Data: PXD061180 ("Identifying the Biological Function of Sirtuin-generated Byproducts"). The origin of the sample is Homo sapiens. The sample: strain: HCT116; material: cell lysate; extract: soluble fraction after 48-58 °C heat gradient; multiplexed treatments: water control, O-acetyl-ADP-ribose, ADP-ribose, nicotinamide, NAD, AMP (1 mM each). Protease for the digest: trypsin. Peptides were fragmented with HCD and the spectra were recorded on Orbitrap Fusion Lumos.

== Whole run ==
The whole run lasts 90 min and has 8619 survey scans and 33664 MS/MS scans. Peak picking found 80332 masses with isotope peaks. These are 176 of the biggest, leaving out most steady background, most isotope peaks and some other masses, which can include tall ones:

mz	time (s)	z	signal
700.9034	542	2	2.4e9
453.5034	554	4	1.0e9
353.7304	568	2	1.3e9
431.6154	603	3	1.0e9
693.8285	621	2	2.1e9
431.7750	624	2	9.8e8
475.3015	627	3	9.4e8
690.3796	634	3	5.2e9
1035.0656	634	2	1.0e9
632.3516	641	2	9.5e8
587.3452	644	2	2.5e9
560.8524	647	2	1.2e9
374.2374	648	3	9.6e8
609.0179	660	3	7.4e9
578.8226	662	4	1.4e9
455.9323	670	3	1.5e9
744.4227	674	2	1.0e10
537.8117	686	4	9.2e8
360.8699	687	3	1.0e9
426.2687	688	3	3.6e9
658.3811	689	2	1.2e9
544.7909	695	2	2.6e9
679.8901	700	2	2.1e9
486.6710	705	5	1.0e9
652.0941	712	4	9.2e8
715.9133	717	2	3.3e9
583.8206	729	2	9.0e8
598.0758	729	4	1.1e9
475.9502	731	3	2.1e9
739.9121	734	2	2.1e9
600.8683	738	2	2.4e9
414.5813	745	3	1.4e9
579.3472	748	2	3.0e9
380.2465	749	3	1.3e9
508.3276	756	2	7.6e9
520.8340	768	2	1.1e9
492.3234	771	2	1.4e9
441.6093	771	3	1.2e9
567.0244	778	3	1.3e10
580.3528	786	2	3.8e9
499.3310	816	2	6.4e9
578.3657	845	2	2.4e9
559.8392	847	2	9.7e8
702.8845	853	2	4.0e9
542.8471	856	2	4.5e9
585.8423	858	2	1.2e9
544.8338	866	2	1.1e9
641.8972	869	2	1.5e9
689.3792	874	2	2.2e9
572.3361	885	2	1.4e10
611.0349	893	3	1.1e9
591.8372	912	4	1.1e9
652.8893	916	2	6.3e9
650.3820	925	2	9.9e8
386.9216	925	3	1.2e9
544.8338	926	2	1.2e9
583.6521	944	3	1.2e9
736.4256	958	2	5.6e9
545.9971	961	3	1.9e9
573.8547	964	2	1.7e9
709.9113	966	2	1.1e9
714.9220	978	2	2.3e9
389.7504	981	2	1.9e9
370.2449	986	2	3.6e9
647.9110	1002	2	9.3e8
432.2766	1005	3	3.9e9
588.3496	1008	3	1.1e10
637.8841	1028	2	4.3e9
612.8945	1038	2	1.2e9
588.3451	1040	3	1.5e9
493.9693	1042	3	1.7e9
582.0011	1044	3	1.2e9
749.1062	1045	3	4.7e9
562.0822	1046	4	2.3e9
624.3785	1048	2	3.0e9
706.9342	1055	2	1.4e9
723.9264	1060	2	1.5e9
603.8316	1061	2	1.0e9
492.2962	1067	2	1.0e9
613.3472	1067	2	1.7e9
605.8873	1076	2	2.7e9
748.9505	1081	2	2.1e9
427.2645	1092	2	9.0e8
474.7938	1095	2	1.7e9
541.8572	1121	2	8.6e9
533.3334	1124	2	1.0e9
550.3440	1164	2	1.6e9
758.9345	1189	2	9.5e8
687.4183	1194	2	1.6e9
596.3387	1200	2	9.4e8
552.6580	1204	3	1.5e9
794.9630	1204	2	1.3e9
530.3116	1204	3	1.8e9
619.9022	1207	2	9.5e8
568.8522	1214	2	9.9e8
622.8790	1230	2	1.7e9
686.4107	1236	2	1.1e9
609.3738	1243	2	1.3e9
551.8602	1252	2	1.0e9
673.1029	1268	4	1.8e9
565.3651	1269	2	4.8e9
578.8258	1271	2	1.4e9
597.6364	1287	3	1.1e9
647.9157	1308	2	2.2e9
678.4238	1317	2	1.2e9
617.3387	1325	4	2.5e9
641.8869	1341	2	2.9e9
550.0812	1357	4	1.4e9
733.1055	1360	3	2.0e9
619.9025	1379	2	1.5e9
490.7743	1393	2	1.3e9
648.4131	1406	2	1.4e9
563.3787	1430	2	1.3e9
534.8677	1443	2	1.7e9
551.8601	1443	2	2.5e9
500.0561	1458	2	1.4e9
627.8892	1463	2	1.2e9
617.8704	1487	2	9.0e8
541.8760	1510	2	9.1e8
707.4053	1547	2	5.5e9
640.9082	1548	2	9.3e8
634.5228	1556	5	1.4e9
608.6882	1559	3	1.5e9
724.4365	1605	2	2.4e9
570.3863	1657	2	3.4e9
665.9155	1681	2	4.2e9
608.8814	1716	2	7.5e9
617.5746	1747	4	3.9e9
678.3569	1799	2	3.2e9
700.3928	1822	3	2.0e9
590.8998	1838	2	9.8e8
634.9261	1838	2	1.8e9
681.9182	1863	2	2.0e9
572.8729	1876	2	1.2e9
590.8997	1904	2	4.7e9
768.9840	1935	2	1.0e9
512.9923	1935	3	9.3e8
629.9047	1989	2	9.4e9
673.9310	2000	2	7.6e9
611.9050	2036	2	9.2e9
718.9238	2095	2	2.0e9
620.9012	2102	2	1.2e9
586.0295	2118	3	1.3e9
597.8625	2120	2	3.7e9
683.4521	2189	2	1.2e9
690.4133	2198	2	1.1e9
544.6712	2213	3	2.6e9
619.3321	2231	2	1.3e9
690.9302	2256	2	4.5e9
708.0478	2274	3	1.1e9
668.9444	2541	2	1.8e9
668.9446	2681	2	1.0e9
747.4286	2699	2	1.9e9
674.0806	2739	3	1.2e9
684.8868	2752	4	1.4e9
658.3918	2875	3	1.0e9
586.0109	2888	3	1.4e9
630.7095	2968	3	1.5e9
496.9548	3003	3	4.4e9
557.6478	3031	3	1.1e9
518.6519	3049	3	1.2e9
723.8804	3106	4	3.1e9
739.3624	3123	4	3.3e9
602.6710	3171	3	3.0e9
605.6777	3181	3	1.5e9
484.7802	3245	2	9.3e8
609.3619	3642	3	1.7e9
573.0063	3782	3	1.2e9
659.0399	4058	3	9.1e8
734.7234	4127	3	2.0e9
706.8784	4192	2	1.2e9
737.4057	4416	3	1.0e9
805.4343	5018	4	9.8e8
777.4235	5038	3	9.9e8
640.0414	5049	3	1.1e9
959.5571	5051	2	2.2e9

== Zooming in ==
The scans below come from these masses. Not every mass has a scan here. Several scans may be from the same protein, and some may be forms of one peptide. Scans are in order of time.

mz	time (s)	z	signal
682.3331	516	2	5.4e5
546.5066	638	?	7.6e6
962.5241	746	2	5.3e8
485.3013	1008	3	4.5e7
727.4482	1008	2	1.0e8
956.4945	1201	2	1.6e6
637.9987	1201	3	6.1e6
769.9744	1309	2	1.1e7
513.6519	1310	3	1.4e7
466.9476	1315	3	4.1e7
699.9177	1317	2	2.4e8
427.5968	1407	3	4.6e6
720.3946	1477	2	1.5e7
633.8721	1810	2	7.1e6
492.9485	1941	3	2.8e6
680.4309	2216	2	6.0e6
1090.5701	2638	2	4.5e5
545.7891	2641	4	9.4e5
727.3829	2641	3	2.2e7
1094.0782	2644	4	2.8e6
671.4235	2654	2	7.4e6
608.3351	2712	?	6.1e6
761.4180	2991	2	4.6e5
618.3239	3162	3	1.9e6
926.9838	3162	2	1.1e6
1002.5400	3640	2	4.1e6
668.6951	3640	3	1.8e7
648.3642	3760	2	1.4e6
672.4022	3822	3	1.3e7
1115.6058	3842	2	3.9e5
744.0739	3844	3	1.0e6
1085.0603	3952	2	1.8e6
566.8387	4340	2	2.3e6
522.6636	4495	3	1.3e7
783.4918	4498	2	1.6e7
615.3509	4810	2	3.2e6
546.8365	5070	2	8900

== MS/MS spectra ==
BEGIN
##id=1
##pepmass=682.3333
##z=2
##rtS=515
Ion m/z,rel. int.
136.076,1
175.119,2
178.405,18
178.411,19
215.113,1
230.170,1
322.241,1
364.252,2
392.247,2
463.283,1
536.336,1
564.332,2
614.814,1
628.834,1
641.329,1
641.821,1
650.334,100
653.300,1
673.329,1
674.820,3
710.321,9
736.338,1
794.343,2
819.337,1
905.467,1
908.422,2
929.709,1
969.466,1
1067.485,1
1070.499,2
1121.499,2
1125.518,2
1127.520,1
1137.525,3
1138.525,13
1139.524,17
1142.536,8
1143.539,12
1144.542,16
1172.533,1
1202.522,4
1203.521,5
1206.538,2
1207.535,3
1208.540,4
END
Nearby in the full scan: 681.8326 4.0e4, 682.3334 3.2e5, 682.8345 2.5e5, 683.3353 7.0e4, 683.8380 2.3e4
Candidates:
#1 [TMTpro]-SATM[Oxidation]GNSYGR, probability 0.90
Protein: Protein FAM83B (FAM83B, Q5T0W9)
Explained peaks: immonium Y 136.076; y1 175.119; y2-NH3 215.113; a1 364.252; b1 392.247; b2 463.283; a3 536.336; b3 564.332; prec-CH4SO²⁺ 650.334; y6 653.300; prec-H2O²⁺ 673.329; y7-CH4SO 736.338; b7-CH4SO 905.467; y9-CH4SO 908.422; b7 969.466

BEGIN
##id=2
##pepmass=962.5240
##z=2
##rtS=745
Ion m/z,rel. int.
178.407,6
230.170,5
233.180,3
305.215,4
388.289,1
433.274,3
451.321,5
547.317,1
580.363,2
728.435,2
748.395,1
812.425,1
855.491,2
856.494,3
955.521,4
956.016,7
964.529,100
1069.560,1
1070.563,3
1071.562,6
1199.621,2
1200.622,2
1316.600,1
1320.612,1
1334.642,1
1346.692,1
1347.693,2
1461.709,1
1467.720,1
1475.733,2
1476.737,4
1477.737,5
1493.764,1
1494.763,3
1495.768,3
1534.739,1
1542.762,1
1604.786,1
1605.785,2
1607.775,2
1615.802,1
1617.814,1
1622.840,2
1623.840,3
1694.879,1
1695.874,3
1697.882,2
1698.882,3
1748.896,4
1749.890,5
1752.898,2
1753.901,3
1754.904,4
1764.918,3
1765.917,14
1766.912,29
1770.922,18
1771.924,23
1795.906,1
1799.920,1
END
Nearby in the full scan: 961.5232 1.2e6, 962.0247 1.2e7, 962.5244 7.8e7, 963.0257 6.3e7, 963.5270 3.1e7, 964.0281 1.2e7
Candidates: not identified

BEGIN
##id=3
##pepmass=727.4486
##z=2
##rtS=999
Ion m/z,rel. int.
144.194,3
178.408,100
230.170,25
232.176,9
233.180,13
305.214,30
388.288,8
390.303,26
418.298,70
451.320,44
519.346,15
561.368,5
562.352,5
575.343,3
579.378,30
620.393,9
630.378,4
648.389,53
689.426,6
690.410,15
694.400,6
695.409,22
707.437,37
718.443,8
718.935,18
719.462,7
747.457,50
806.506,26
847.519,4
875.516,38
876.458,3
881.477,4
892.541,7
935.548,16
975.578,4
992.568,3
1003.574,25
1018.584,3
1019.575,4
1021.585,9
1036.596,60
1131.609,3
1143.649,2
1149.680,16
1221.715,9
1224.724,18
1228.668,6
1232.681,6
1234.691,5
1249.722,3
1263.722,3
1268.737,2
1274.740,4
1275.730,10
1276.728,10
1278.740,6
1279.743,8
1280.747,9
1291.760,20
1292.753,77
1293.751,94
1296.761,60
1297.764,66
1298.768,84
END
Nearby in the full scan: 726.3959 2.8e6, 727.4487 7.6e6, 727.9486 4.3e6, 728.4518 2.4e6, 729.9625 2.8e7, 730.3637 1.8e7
Candidates:
#1 [TMTpro]-ITEVQQK[TMTpro], probability 0.99
Protein: Exosome complex component RRP4 (EXOSC2, Q13868)
Explained peaks: tag ion 305.214; a1 390.303; b1 418.298; y1 451.320; b2 519.346; y2-H2O 561.368; y2-NH3 562.352; y2 579.378; a3 620.393; b3-H2O 630.378; b3 648.389; y3-H2O 689.426; y3-NH3 690.410; y3 707.437; prec-H2O²⁺ 718.443; prec-NH3²⁺ 718.935; a4 719.462; b4 747.457; y4 806.506; a5 847.519; b5 875.516; y5 935.548; a6 975.578; b6 1003.574; y6-H2O 1018.584; y6-NH3 1019.575; y6 1036.596

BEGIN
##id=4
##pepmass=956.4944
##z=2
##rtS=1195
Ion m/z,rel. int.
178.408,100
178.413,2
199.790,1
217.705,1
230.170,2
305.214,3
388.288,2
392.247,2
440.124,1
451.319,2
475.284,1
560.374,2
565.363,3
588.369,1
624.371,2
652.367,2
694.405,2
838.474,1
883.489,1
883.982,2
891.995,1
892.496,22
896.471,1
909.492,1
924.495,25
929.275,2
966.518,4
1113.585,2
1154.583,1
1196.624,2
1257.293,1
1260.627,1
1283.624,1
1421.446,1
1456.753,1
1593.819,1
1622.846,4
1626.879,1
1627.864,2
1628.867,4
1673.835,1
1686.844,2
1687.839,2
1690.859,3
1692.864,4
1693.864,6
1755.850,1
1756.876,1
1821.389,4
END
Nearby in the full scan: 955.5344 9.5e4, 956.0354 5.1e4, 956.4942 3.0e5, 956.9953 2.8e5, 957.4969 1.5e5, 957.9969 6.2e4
Candidates:
#1 [TMTpro]-SM[Oxidation]IM[Oxidation]FGSQENK[TMTpro], probability 0.90
Protein: E3 ubiquitin-protein ligase UBR5 (UBR5, O95071)
Explained peaks: tag ion 305.214; b1 392.247; y1 451.319; b2-CH4SO 475.284; y2 565.363; b3-CH4SO 588.369; a3 624.371; b3 652.367; y3 694.405; y5 909.492; prec-CH4SO²⁺ 924.495; y6 966.518; y7 1113.585; b8-CH4SO 1154.583; y8-CH4SO 1196.624; y8 1260.627; b9-CH4SO 1283.624

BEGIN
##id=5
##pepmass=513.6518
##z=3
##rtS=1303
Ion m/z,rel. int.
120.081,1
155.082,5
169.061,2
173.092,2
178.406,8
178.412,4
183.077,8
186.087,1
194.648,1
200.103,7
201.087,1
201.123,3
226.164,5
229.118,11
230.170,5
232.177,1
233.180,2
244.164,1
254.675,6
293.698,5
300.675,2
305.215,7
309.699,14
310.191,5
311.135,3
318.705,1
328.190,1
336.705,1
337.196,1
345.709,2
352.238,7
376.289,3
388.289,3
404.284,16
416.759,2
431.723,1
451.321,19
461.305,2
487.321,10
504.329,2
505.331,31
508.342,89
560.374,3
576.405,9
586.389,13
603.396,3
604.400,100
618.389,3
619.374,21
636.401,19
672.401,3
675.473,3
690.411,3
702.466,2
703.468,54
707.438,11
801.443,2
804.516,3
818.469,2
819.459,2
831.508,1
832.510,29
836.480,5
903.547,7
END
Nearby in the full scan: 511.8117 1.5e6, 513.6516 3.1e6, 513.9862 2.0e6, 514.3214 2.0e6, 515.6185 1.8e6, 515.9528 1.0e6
Candidates:
#1 [TMTpro]-VTVVEAQGK[TMTpro], probability 0.99
Protein: RILP-like protein 1 (RILPL1, Q5EBL4)
Explained peaks: EA-CO internal 173.092; EA-H2O internal 183.077; QG internal 186.087; AQ internal 200.103; EA internal 201.087; TV internal 201.123; y1²⁺ 226.164; VE internal 229.118; y2²⁺ 254.675; tag ion 305.215; y3-NH3²⁺ 310.191; y3²⁺ 318.705; VVE internal 328.190; y4-NH3²⁺ 345.709; a1 376.289; b1 404.284; y1 451.321; b2-H2O 487.321; b2 505.331; y2 508.342; a3 576.405; b3-H2O 586.389; b3 604.400; y3-H2O 618.389; y3-NH3 619.374; y3 636.401; a4 675.473; y4-NH3 690.411; b4 703.468; y4 707.438; a5 804.516; y5-H2O 818.469; y5-NH3 819.459; b5 832.510; y5 836.480; b6 903.547

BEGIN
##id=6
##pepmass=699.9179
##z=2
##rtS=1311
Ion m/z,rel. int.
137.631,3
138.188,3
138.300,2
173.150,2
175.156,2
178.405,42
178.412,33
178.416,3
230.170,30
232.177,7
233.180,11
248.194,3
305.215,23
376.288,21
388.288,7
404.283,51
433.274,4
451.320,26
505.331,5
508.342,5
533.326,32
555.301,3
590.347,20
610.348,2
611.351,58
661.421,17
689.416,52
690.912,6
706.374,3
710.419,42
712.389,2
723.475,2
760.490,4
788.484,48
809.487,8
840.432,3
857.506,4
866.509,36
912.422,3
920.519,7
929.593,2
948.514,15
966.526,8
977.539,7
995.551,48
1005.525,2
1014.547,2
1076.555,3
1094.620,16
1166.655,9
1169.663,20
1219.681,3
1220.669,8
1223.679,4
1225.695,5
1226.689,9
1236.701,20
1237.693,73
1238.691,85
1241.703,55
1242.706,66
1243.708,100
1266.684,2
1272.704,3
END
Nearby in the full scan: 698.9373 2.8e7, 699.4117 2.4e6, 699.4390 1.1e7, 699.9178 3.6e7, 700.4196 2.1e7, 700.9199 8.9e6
Candidates:
#1 [TMTpro]-VEGVVC[Carbamidomethyl]K[TMTpro], probability 0.99
Protein: Retinol-binding protein 1 (RBP1, P09455)
Explained peaks: tag ion 305.215; a1 376.288; b1 404.283; y1 451.320; a2 505.331; b2 533.326; b3 590.347; y2 611.351; a4 661.421; b4 689.416; prec-H2O²⁺ 690.912; y3 710.419; a5 760.490; b5 788.484; y4 809.487; y5 866.509; a6 920.519; b6 948.514; y6-H2O 977.539; y6 995.551

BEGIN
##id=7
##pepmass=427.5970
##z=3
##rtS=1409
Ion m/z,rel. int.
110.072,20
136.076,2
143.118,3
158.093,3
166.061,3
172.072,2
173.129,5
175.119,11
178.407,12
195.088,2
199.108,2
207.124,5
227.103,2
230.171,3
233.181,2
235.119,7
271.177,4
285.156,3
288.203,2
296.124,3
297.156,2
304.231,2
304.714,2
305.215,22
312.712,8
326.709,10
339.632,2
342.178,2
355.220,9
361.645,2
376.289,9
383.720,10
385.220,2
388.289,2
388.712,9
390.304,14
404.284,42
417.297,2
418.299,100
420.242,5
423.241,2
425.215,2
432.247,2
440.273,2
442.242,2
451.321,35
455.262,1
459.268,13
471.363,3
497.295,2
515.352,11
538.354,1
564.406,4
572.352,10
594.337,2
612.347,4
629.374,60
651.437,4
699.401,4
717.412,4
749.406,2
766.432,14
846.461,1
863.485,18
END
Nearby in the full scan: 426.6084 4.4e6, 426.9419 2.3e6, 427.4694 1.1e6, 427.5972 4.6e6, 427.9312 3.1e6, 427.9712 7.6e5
Candidates:
#1 [TMTpro]-LPHGLGNLR, probability 0.99
Protein: Leucine-rich repeat protein SHOC-2 (SHOC2, Q9UQ13)
Explained peaks: immonium H 110.072; y1-NH3 158.093; GN internal 172.072; y1 175.119; HG internal 195.088; PH-CO internal 207.124; PH internal 235.119; y2-NH3 271.177; LGN internal 285.156; y2 288.203; tag ion 305.215; b3²⁺ 326.709; GLGN internal 342.178; b4²⁺ 355.220; y7²⁺ 383.720; y3-NH3 385.220; a1 390.304; b1 418.299; y8²⁺ 432.247; b6²⁺ 440.273; y4-NH3 442.242; y4 459.268; b7²⁺ 497.295; b2 515.352; y5 572.352; y6-NH3 612.347; y6 629.374; y7-NH3 749.406; y7 766.432; y8-NH3 846.461; y8 863.485

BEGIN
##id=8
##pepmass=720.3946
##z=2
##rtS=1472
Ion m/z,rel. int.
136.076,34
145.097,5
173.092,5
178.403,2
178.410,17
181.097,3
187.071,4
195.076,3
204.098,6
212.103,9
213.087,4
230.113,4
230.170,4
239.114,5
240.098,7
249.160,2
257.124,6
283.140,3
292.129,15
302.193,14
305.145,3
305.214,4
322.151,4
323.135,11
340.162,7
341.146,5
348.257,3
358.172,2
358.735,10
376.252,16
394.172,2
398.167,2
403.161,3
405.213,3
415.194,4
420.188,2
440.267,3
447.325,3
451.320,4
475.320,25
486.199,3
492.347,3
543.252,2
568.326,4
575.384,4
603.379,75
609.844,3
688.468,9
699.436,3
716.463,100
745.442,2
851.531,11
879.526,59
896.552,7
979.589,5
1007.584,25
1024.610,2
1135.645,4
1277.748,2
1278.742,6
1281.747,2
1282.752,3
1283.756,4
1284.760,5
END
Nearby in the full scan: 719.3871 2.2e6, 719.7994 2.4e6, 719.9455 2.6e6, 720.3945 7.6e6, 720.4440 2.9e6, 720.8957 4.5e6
Candidates:
#1 [TMTpro]-AVQLYQQTAN, probability 0.99
Protein: Gamma-soluble NSF attachment protein (NAPG, Q99747)
Explained peaks: immonium Y 136.076; TA-CO internal 145.097; TA internal 173.092; y2-NH3 187.071; y2 204.098; QT-H2O internal 212.103; QT internal 230.113; QQ internal 257.124; YQ internal 292.129; y3 305.145; tag ion 305.214; QQT-H2O internal 340.162; a1 348.257; QQT internal 358.172; b1 376.252; QLY internal 405.213; y4-H2O 415.194; YQQ internal 420.188; a2 447.325; b2 475.320; y5-H2O 543.252; a3 575.384; b3 603.379; a4 688.468; b4-NH3 699.436; b4 716.463; a5 851.531; b5 879.526; a6 979.589; b6 1007.584; b7 1135.645

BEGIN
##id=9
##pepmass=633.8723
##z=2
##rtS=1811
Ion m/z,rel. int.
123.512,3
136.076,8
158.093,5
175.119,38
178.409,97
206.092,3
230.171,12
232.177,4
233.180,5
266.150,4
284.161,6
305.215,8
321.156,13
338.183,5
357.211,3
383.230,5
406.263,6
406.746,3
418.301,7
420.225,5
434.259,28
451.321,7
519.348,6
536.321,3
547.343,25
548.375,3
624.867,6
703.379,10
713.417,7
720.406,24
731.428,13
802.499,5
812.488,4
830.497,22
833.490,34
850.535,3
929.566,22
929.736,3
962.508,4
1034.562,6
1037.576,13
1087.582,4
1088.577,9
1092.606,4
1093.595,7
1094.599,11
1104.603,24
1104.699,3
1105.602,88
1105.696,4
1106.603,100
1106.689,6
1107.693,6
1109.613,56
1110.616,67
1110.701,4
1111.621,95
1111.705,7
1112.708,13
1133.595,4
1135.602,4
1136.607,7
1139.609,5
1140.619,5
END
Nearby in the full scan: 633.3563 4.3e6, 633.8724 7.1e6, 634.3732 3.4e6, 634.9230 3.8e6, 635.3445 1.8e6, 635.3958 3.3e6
Candidates:
#1 [TMTpro]-EIPSVVYR, probability 0.99
Protein: Leucine-rich repeat protein SHOC-2 (SHOC2, Q9UQ13)
Explained peaks: immonium Y 136.076; y1-NH3 158.093; y1 175.119; PSV-H2O internal 266.150; PSV internal 284.161; tag ion 305.215; y2-NH3 321.156; y2 338.183; PSVV internal 383.230; a1 406.263; y3-NH3 420.225; b1 434.259; a2 519.348; y4 536.321; b2 547.343; prec-H2O²⁺ 624.867; y6-NH3 703.379; b4-H2O 713.417; y6 720.406; b4 731.428; a5 802.499; b5-H2O 812.488; b5 830.497; y7 833.490; b6 929.566

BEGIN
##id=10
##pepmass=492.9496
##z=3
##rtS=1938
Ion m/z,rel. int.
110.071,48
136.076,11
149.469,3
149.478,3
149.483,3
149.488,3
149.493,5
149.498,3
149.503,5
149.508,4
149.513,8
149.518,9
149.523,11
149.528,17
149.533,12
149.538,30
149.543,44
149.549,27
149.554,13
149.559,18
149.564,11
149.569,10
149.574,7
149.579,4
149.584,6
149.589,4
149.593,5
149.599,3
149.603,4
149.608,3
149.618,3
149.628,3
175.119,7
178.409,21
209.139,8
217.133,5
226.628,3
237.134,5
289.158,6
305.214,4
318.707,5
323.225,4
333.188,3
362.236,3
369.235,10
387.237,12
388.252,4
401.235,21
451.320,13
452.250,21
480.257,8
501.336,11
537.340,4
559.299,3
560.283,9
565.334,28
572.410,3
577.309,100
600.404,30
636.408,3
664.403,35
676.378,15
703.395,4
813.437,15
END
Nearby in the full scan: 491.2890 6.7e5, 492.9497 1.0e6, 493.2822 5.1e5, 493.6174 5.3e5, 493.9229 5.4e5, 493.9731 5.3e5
Candidates:
#1 [TMTpro]-M[Oxidation]IVHVPFGTR, probability 0.99
Protein: Biotin--protein ligase (HLCS, P50747)
Explained peaks: immonium H 110.071; y1 175.119; VH-CO internal 209.139; VH internal 237.134; y5²⁺ 289.158; tag ion 305.214; y3 333.188; b4²⁺ 401.235; b1 452.250; y4 480.257; b2-CH4SO 501.336; a2 537.340; y5-H2O 559.299; y5-NH3 560.283; b2 565.334; y5 577.309; b3-CH4SO 600.404; a3 636.408; b3 664.403; y6 676.378; y7 813.437

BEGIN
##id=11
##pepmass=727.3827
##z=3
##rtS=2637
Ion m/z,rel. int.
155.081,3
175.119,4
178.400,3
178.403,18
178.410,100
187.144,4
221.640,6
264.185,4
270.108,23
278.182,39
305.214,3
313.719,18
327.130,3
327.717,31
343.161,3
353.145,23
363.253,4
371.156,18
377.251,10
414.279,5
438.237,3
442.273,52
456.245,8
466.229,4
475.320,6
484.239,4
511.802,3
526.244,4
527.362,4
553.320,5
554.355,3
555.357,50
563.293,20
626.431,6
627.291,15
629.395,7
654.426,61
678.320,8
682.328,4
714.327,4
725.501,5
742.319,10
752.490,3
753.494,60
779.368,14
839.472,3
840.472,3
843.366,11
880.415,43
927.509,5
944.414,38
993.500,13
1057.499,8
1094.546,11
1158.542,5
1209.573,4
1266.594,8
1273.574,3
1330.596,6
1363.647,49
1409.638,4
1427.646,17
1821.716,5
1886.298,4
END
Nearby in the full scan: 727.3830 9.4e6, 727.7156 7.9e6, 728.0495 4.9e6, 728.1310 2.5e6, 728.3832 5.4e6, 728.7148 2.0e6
Candidates:
#1 [TMTpro]-HLVVPGDTITTDTGFM[Oxidation]R, probability 0.99
Protein: Exosome complex component RRP4 (EXOSC2, Q13868)
Explained peaks: PG internal 155.081; y1 175.119; b1²⁺ 221.640; PGD internal 270.108; b2²⁺ 278.182; tag ion 305.214; b3²⁺ 327.717; PGDT internal 371.156; b4²⁺ 377.251; a1 414.279; b1 442.273; PGDTI internal 484.239; b7²⁺ 511.802; y4 526.244; a2 527.362; b8-H2O²⁺ 553.320; b2 555.357; y5-CH4SO 563.293; a3 626.431; y5 627.291; b3 654.426; y6-CH4SO 678.320; y13-CH4SO²⁺ 682.328; y13²⁺ 714.327; a4 725.501; y6 742.319; b4 753.494; y7-CH4SO 779.368; y7 843.366; y8-CH4SO 880.415; y8 944.414; y9-CH4SO 993.500; y9 1057.499; y10-CH4SO 1094.546; y10 1158.542; y11-CH4SO 1209.573; y12-CH4SO 1266.594; y11 1273.574; y12 1330.596; y13-CH4SO 1363.647; y13-H2O 1409.638; y13 1427.646

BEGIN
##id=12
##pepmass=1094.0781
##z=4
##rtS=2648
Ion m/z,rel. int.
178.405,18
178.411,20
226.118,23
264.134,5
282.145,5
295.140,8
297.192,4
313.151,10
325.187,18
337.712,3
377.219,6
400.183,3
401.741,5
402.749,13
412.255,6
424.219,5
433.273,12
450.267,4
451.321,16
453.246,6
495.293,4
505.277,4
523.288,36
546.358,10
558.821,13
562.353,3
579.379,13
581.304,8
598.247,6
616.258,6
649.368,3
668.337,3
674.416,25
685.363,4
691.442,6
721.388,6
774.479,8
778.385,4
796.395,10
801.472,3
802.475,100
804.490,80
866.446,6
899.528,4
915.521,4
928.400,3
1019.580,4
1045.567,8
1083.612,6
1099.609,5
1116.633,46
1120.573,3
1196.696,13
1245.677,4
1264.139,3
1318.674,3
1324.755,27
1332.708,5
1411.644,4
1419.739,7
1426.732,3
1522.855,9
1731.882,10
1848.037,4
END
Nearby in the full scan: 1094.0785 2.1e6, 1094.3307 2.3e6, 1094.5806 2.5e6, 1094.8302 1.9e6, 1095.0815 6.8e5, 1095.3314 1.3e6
Candidates: not identified

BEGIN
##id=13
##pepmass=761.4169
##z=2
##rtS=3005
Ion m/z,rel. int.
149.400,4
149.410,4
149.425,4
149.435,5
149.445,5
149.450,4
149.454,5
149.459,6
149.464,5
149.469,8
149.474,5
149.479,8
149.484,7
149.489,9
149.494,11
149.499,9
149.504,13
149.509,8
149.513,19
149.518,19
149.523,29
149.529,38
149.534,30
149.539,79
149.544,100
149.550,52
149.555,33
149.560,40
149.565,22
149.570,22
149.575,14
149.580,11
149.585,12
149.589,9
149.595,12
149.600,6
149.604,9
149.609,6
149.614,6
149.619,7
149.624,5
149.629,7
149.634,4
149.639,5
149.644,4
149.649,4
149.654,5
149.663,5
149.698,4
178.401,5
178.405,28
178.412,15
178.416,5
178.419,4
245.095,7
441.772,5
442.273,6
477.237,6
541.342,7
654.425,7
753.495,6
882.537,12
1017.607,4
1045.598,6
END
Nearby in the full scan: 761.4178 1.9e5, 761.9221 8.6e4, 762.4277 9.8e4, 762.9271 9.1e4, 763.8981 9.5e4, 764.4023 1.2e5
Candidates:
#1 [TMTpro]-HVLVEYPM[Oxidation]TL, probability 0.60
Protein: Biliverdin reductase A (BLVRA, P53004), if the peptide is right
Explained peaks: b5²⁺ 441.772; b1 442.273; y4 477.237; b2 541.342; b3 654.425; b4 753.495; b5 882.537; a6 1017.607; b6 1045.598

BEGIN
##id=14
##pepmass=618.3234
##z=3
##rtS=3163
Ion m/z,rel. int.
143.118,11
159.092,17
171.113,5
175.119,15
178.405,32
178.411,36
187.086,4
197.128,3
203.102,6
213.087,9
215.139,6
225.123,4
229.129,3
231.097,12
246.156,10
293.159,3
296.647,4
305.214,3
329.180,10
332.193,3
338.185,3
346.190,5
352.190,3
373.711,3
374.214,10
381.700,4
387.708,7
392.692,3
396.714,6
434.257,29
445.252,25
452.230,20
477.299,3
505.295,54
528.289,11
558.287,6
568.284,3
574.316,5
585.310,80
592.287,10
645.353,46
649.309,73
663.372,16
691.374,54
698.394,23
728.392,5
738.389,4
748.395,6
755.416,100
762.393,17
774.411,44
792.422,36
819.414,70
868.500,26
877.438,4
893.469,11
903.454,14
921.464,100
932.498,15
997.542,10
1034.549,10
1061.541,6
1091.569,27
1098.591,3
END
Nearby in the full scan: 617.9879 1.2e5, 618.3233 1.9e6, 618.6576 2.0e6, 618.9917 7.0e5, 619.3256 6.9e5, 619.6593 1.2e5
Candidates:
#1 [TMTpro]-EAWTELGLGM[Oxidation]AQAR, probability 0.99
Protein: Sphingomyelin phosphodiesterase 2 (SMPD2, O60906)
Explained peaks: LG-CO internal 143.118; immonium W 159.092; LG internal 171.113; y1 175.119; TE-CO internal 203.102; TE-H2O internal 213.087; y2-NH3 229.129; TE internal 231.097; y2 246.156; y5²⁺ 296.647; tag ion 305.214; y3 374.214; y7²⁺ 381.700; b1 434.257; y4 445.252; a2 477.299; b2 505.295; y5-CH4SO 528.289; y6-CH4SO 585.310; y5 592.287; y6 649.309; b3 691.374; y7-CH4SO 698.394; y8-CH4SO 755.416; y7 762.393; b4-H2O 774.411; b4 792.422; y8 819.414; y9-CH4SO 868.500; a5 893.469; b5-H2O 903.454; b5 921.464; y9 932.498; y10-CH4SO 997.542; b6 1034.549; y10 1061.541; b7 1091.569; y11-CH4SO 1098.591

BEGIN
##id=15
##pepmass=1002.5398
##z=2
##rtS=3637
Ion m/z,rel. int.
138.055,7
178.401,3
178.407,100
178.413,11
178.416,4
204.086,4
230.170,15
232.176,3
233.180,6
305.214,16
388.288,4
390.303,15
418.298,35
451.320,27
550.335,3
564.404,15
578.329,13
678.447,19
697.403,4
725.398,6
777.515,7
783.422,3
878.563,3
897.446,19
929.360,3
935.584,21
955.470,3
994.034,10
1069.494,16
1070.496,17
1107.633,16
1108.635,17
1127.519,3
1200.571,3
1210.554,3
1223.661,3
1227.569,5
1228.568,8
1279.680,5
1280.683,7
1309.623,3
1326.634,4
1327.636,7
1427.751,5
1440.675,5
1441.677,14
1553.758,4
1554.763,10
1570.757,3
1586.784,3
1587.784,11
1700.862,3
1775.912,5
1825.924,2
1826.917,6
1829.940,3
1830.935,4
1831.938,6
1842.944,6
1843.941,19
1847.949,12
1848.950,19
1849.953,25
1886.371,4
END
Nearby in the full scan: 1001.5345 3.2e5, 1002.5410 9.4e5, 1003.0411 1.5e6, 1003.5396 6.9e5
Candidates:
#1 [TMTpro]-IC[Carbamidomethyl]FGDGDGTVNLK[TMTpro], probability 0.99
Protein: Lysosomal phospholipase A and acyltransferase (PLA2G15, Q8NCC3)
Explained peaks: tag ion 305.214; a1 390.303; b1 418.298; y1 451.320; a2 550.335; y2 564.404; b2 578.329; y3 678.447; a3 697.403; b3 725.398; y4 777.515; y5 878.563; b5 897.446; y6 935.584; prec-NH3²⁺ 994.034; b7 1069.494; b7 M+1 1070.496; y8 1107.633; y8 M+1 1108.635; b9 1227.569; y10 1279.680; y10 M+1 1280.683; b10 1326.634; b11 1440.675; b12 1553.758; y12 1586.784

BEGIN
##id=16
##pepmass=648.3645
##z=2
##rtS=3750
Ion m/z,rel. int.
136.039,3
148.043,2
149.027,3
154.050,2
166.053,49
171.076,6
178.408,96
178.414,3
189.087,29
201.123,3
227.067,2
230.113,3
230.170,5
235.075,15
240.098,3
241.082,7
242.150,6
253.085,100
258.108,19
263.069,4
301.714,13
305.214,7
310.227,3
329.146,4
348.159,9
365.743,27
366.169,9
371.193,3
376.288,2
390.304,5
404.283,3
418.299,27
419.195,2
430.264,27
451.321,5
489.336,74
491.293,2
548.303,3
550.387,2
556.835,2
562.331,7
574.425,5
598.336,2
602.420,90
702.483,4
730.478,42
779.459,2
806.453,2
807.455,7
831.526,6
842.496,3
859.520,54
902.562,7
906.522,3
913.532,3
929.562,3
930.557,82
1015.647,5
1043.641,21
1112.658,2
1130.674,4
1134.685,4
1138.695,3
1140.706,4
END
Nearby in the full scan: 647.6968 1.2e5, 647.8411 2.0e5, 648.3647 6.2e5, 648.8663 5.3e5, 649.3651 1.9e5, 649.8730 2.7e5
Candidates:
#1 [TMTpro]-LAIQEALSM[Oxidation], probability 0.99
Protein: Proteasome adapter and scaffold protein ECM29 (ECPAS, Q5VYK3)
Explained peaks: y1-H2O 148.043; y1 166.053; y2-CH4SO 189.087; LS internal 201.123; QE-CO internal 230.113; y2-H2O 235.075; QE-H2O internal 240.098; IQ internal 242.150; y2 253.085; QE internal 258.108; tag ion 305.214; QEA internal 329.146; y3-H2O 348.159; y3 366.169; IQE internal 371.193; a1 390.304; b1 418.299; y4-H2O 419.195; b2 489.336; a3 574.425; b3 602.420; a4 702.483; b4 730.478; a5 831.526; b5-NH3 842.496; b5 859.520; a6 902.562; b6-NH3 913.532; b6 930.557; a7 1015.647; b7 1043.641; b8-H2O 1112.658; b8 1130.674

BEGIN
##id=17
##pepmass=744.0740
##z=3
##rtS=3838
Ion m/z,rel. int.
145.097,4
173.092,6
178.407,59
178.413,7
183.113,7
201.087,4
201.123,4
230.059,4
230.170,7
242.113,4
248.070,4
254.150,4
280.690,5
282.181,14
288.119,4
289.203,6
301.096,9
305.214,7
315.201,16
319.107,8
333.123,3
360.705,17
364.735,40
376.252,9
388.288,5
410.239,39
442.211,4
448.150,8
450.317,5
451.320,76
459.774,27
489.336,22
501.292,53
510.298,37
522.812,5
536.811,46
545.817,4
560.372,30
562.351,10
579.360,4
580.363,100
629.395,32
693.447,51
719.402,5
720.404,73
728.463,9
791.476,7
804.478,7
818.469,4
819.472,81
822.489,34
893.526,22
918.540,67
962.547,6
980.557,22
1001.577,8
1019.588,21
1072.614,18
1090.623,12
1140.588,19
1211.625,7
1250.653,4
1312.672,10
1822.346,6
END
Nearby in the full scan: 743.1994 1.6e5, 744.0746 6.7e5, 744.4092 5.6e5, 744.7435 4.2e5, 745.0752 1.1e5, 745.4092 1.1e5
Candidates:
#1 [TMTpro]-AIAC[Carbamidomethyl]VVTAC[Carbamidomethyl]SAELEK[TMTpro], probability 0.99
Protein: Proteasome adapter and scaffold protein ECM29 (ECPAS, Q5VYK3)
Explained peaks: TA-CO internal 145.097; TA internal 173.092; VT-H2O internal 183.113; AE internal 201.087; VT internal 201.123; C[Carbamidomethyl]S-H2O internal 230.059; C[Carbamidomethyl]S internal 248.070; SAE internal 288.119; AC[Carbamidomethyl]S-H2O internal 301.096; tag ion 305.214; AC[Carbamidomethyl]S internal 319.107; TAC[Carbamidomethyl] internal 333.123; b1 376.252; C[Carbamidomethyl]SAE internal 448.150; y1 451.320; b2 489.336; b3 560.372; y2-H2O 562.351; y2 580.363; y3 693.447; b4 720.404; a5 791.476; y4-H2O 804.478; b5 819.472; y4 822.489; y5 893.526; b6 918.540; y6-H2O 962.547; y6 980.557; b7-H2O 1001.577; b7 1019.588; b8-H2O 1072.614; b8 1090.623; y7 1140.588; y8 1211.625; b9 1250.653; y9 1312.672

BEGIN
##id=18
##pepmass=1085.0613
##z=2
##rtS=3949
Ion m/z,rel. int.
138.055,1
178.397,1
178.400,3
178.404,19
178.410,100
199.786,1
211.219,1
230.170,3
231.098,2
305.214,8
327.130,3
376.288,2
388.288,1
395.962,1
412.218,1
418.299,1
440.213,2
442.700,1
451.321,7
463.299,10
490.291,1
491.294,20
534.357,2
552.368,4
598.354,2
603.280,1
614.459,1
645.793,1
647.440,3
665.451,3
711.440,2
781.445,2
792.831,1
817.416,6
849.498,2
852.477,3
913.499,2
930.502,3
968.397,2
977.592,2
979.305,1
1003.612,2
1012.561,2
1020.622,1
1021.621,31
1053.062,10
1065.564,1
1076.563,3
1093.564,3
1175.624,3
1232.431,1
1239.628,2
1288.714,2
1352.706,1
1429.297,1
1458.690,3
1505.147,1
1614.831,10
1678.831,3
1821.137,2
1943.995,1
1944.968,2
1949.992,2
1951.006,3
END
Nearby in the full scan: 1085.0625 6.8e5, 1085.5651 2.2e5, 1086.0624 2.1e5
Candidates:
#1 [TMTpro]-WPNDIYYSDLM[Oxidation]K[TMTpro], probability 0.99
Protein: Biotin--protein ligase (HLCS, P50747)
Explained peaks: tag ion 305.214; PND internal 327.130; PNDI internal 440.213; y1 451.321; a1 463.299; b1 491.294; y2-CH4SO 534.357; y2 598.354; PNDIY internal 603.280; y3-CH4SO 647.440; y3 711.440; b4 817.416; y5-CH4SO 849.498; y5 913.499; b5 930.502; y6-CH4SO 1012.561; prec-CH4SO²⁺ 1053.062; a6 1065.564; y6 1076.563; b6 1093.564; y7-CH4SO 1175.624; y7 1239.628; y8-CH4SO 1288.714; y8 1352.706; b9 1458.690; y11-CH4SO 1614.831; y11 1678.831

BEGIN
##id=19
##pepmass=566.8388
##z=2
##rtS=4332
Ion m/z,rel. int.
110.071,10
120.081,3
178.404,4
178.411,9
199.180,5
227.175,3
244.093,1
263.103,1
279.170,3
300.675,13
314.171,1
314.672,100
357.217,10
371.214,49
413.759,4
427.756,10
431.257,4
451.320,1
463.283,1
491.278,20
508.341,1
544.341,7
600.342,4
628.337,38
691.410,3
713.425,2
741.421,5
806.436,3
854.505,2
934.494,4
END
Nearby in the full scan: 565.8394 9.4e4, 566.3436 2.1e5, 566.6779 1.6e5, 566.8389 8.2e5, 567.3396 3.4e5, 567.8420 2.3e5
Candidates:
#1 [TMTpro]-GEHLLLF, probability 0.90
Protein: E3 ubiquitin-protein ligase UBR5 (UBR5, O95071)
Explained peaks: immonium H 110.071; immonium F 120.081; LL-CO internal 199.180; LL internal 227.175; y2 279.170; b4²⁺ 371.214; b5²⁺ 427.756; a2 463.283; b2 491.278; a3 600.342; b3 628.337; a4 713.425; b4 741.421; b5 854.505

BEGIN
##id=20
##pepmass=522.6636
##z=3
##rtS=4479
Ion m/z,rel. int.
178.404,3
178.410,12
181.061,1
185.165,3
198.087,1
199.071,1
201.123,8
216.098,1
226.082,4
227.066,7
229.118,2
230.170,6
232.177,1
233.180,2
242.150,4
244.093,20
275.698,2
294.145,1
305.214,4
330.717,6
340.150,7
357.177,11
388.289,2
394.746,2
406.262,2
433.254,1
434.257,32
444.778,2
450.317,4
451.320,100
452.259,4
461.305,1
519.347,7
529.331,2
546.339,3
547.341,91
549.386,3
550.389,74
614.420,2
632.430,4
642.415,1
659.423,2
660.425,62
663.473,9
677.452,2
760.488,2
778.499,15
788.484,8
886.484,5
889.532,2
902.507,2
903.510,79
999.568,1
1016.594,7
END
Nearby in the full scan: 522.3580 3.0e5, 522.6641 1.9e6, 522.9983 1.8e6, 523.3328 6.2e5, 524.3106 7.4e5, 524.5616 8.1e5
Candidates:
#1 [TMTpro]-EILQDLVK[TMTpro], probability 0.99
Protein: Proteasome adapter and scaffold protein ECM29 (ECPAS, Q5VYK3)
Explained peaks: DL-CO internal 201.123; QD-CO internal 216.098; DL internal 229.118; LQ internal 242.150; QD internal 244.093; y2²⁺ 275.698; tag ion 305.214; LQD internal 357.177; a1 406.262; b1 434.257; y5-H2O²⁺ 444.778; y1 451.320; a2 519.347; b2-H2O 529.331; b2 547.341; y2 550.389; a3 632.430; b3-H2O 642.415; b3 660.425; y3 663.473; y4-H2O 760.488; y4 778.499; b4 788.484; b5-NH3 886.484; y5-NH3 889.532; b5 903.510; b6-NH3 999.568; b6 1016.594

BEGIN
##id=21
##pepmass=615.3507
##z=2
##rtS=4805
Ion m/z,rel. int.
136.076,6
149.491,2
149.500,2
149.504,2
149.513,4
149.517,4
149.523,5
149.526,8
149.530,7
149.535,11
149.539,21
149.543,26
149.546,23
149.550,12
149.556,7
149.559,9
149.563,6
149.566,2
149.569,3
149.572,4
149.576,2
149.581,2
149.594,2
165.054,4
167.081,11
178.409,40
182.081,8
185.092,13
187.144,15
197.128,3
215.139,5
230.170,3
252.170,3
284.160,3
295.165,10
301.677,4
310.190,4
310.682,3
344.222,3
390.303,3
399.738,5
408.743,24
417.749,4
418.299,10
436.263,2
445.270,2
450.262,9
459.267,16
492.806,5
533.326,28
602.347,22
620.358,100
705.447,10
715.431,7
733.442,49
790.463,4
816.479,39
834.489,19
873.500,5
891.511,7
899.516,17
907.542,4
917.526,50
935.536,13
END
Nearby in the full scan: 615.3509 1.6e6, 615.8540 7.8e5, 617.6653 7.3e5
Candidates:
#1 [TMTpro]-LDSLTTLY, probability 0.99
Protein: Leucine-rich repeat protein SHOC-2 (SHOC2, Q9UQ13)
Explained peaks: immonium Y 136.076; y1 182.081; LT-CO internal 187.144; LT-H2O internal 197.128; LT internal 215.139; y2 295.165; a1 390.303; b1 418.299; b2 533.326; b3-H2O 602.347; b3 620.358; a4 705.447; b4-H2O 715.431; b4 733.442; b5-H2O 816.479; b5 834.489; a6 907.542; b6-H2O 917.526; b6 935.536

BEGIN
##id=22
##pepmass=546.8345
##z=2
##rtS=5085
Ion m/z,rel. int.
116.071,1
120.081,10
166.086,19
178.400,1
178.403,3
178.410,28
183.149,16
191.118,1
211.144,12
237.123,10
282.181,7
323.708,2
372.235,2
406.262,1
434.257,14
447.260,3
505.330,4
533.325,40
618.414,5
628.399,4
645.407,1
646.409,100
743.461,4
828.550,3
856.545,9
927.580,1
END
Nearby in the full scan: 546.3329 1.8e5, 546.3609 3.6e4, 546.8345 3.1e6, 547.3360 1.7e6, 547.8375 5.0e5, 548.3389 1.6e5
Candidates:
#1 [TMTpro]-EVLPLAF, probability 0.99
Protein: Proteasome adapter and scaffold protein ECM29 (ECPAS, Q5VYK3)
Explained peaks: immonium F 120.081; y1 166.086; LP-CO internal 183.149; LP internal 211.144; y2 237.123; PLA internal 282.181; a1 406.262; b1 434.257; y4 447.260; a2 505.330; b2 533.325; a3 618.414; b3-H2O 628.399; b3 646.409; b4 743.461; a5 828.550; b5 856.545; b6 927.580

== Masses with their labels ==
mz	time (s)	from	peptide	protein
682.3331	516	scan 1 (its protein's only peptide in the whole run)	[TMTpro]-SATM[Oxidation]GNSYGR	FAM83B (rests on one peptide)
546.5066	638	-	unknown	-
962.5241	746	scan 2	unknown	-
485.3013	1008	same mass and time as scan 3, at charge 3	[TMTpro]-ITEVQQK[TMTpro]	EXOSC2
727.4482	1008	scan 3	[TMTpro]-ITEVQQK[TMTpro]	EXOSC2
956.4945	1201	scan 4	[TMTpro]-SM[Oxidation]IM[Oxidation]FGSQENK[TMTpro]	UBR5
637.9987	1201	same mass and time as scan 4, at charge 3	[TMTpro]-SM[Oxidation]IM[Oxidation]FGSQENK[TMTpro]	UBR5
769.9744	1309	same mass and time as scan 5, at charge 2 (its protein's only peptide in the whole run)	[TMTpro]-VTVVEAQGK[TMTpro]	RILPL1 (rests on one peptide)
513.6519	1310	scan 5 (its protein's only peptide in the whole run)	[TMTpro]-VTVVEAQGK[TMTpro]	RILPL1 (rests on one peptide)
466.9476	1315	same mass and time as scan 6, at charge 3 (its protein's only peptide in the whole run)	[TMTpro]-VEGVVC[Carbamidomethyl]K[TMTpro]	RBP1 (rests on one peptide)
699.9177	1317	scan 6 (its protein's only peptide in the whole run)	[TMTpro]-VEGVVC[Carbamidomethyl]K[TMTpro]	RBP1 (rests on one peptide)
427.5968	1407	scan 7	[TMTpro]-LPHGLGNLR	SHOC2
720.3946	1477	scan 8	[TMTpro]-AVQLYQQTAN	NAPG
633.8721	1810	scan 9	[TMTpro]-EIPSVVYR	SHOC2
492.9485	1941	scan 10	[TMTpro]-M[Oxidation]IVHVPFGTR	HLCS
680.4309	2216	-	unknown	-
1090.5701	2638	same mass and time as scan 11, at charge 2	[TMTpro]-HLVVPGDTITTDTGFM[Oxidation]R	EXOSC2
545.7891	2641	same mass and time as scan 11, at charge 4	[TMTpro]-HLVVPGDTITTDTGFM[Oxidation]R	EXOSC2
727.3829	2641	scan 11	[TMTpro]-HLVVPGDTITTDTGFM[Oxidation]R	EXOSC2
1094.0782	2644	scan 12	unknown	-
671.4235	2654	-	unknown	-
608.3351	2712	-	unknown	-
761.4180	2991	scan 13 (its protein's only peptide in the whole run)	[TMTpro]-HVLVEYPM[Oxidation]TL (uncertain)	BLVRA, if the peptide is right (rests on one peptide)
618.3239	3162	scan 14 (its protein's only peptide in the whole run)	[TMTpro]-EAWTELGLGM[Oxidation]AQAR	SMPD2 (rests on one peptide)
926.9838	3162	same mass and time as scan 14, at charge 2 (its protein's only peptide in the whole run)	[TMTpro]-EAWTELGLGM[Oxidation]AQAR	SMPD2 (rests on one peptide)
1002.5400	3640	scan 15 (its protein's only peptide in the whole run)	[TMTpro]-IC[Carbamidomethyl]FGDGDGTVNLK[TMTpro]	PLA2G15 (rests on one peptide)
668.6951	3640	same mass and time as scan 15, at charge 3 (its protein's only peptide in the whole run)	[TMTpro]-IC[Carbamidomethyl]FGDGDGTVNLK[TMTpro]	PLA2G15 (rests on one peptide)
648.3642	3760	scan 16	[TMTpro]-LAIQEALSM[Oxidation]	ECPAS
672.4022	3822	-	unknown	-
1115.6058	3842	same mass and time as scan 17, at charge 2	[TMTpro]-AIAC[Carbamidomethyl]VVTAC[Carbamidomethyl]SAELEK[TMTpro]	ECPAS
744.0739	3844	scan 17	[TMTpro]-AIAC[Carbamidomethyl]VVTAC[Carbamidomethyl]SAELEK[TMTpro]	ECPAS
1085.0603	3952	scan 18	[TMTpro]-WPNDIYYSDLM[Oxidation]K[TMTpro]	HLCS
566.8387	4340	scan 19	[TMTpro]-GEHLLLF	UBR5
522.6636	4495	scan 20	[TMTpro]-EILQDLVK[TMTpro]	ECPAS
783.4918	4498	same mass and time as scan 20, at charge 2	[TMTpro]-EILQDLVK[TMTpro]	ECPAS
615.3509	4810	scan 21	[TMTpro]-LDSLTTLY	SHOC2
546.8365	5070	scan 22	[TMTpro]-EVLPLAF	ECPAS

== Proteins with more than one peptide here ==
- Scans 3 and 11: 2 peptides of Exosome complex component RRP4 (EXOSC2, Q13868). These scans cover residues 25-41 and 88-94 of its 293 residues.
- Scans 4 and 19: 2 peptides of E3 ubiquitin-protein ligase UBR5 (UBR5, O95071). These scans cover residues 1272-1278 and 1341-1351 of its 2799 residues.
- Scans 7, 9 and 21: 3 peptides of Leucine-rich repeat protein SHOC-2 (SHOC2, Q9UQ13). These scans cover residues 183-198 and 440-448 of its 582 residues.
- Scans 10 and 18: 2 peptides of Biotin--protein ligase (HLCS, P50747). These scans cover residues 315-324 and 568-579 of its 726 residues.
- Scans 16, 17, 20 and 22: 4 peptides of Proteasome adapter and scaffold protein ECM29 (ECPAS, Q5VYK3). These scans cover residues 457-465, 1162-1169, 1480-1486 and 1591-1605 of its 1845 residues.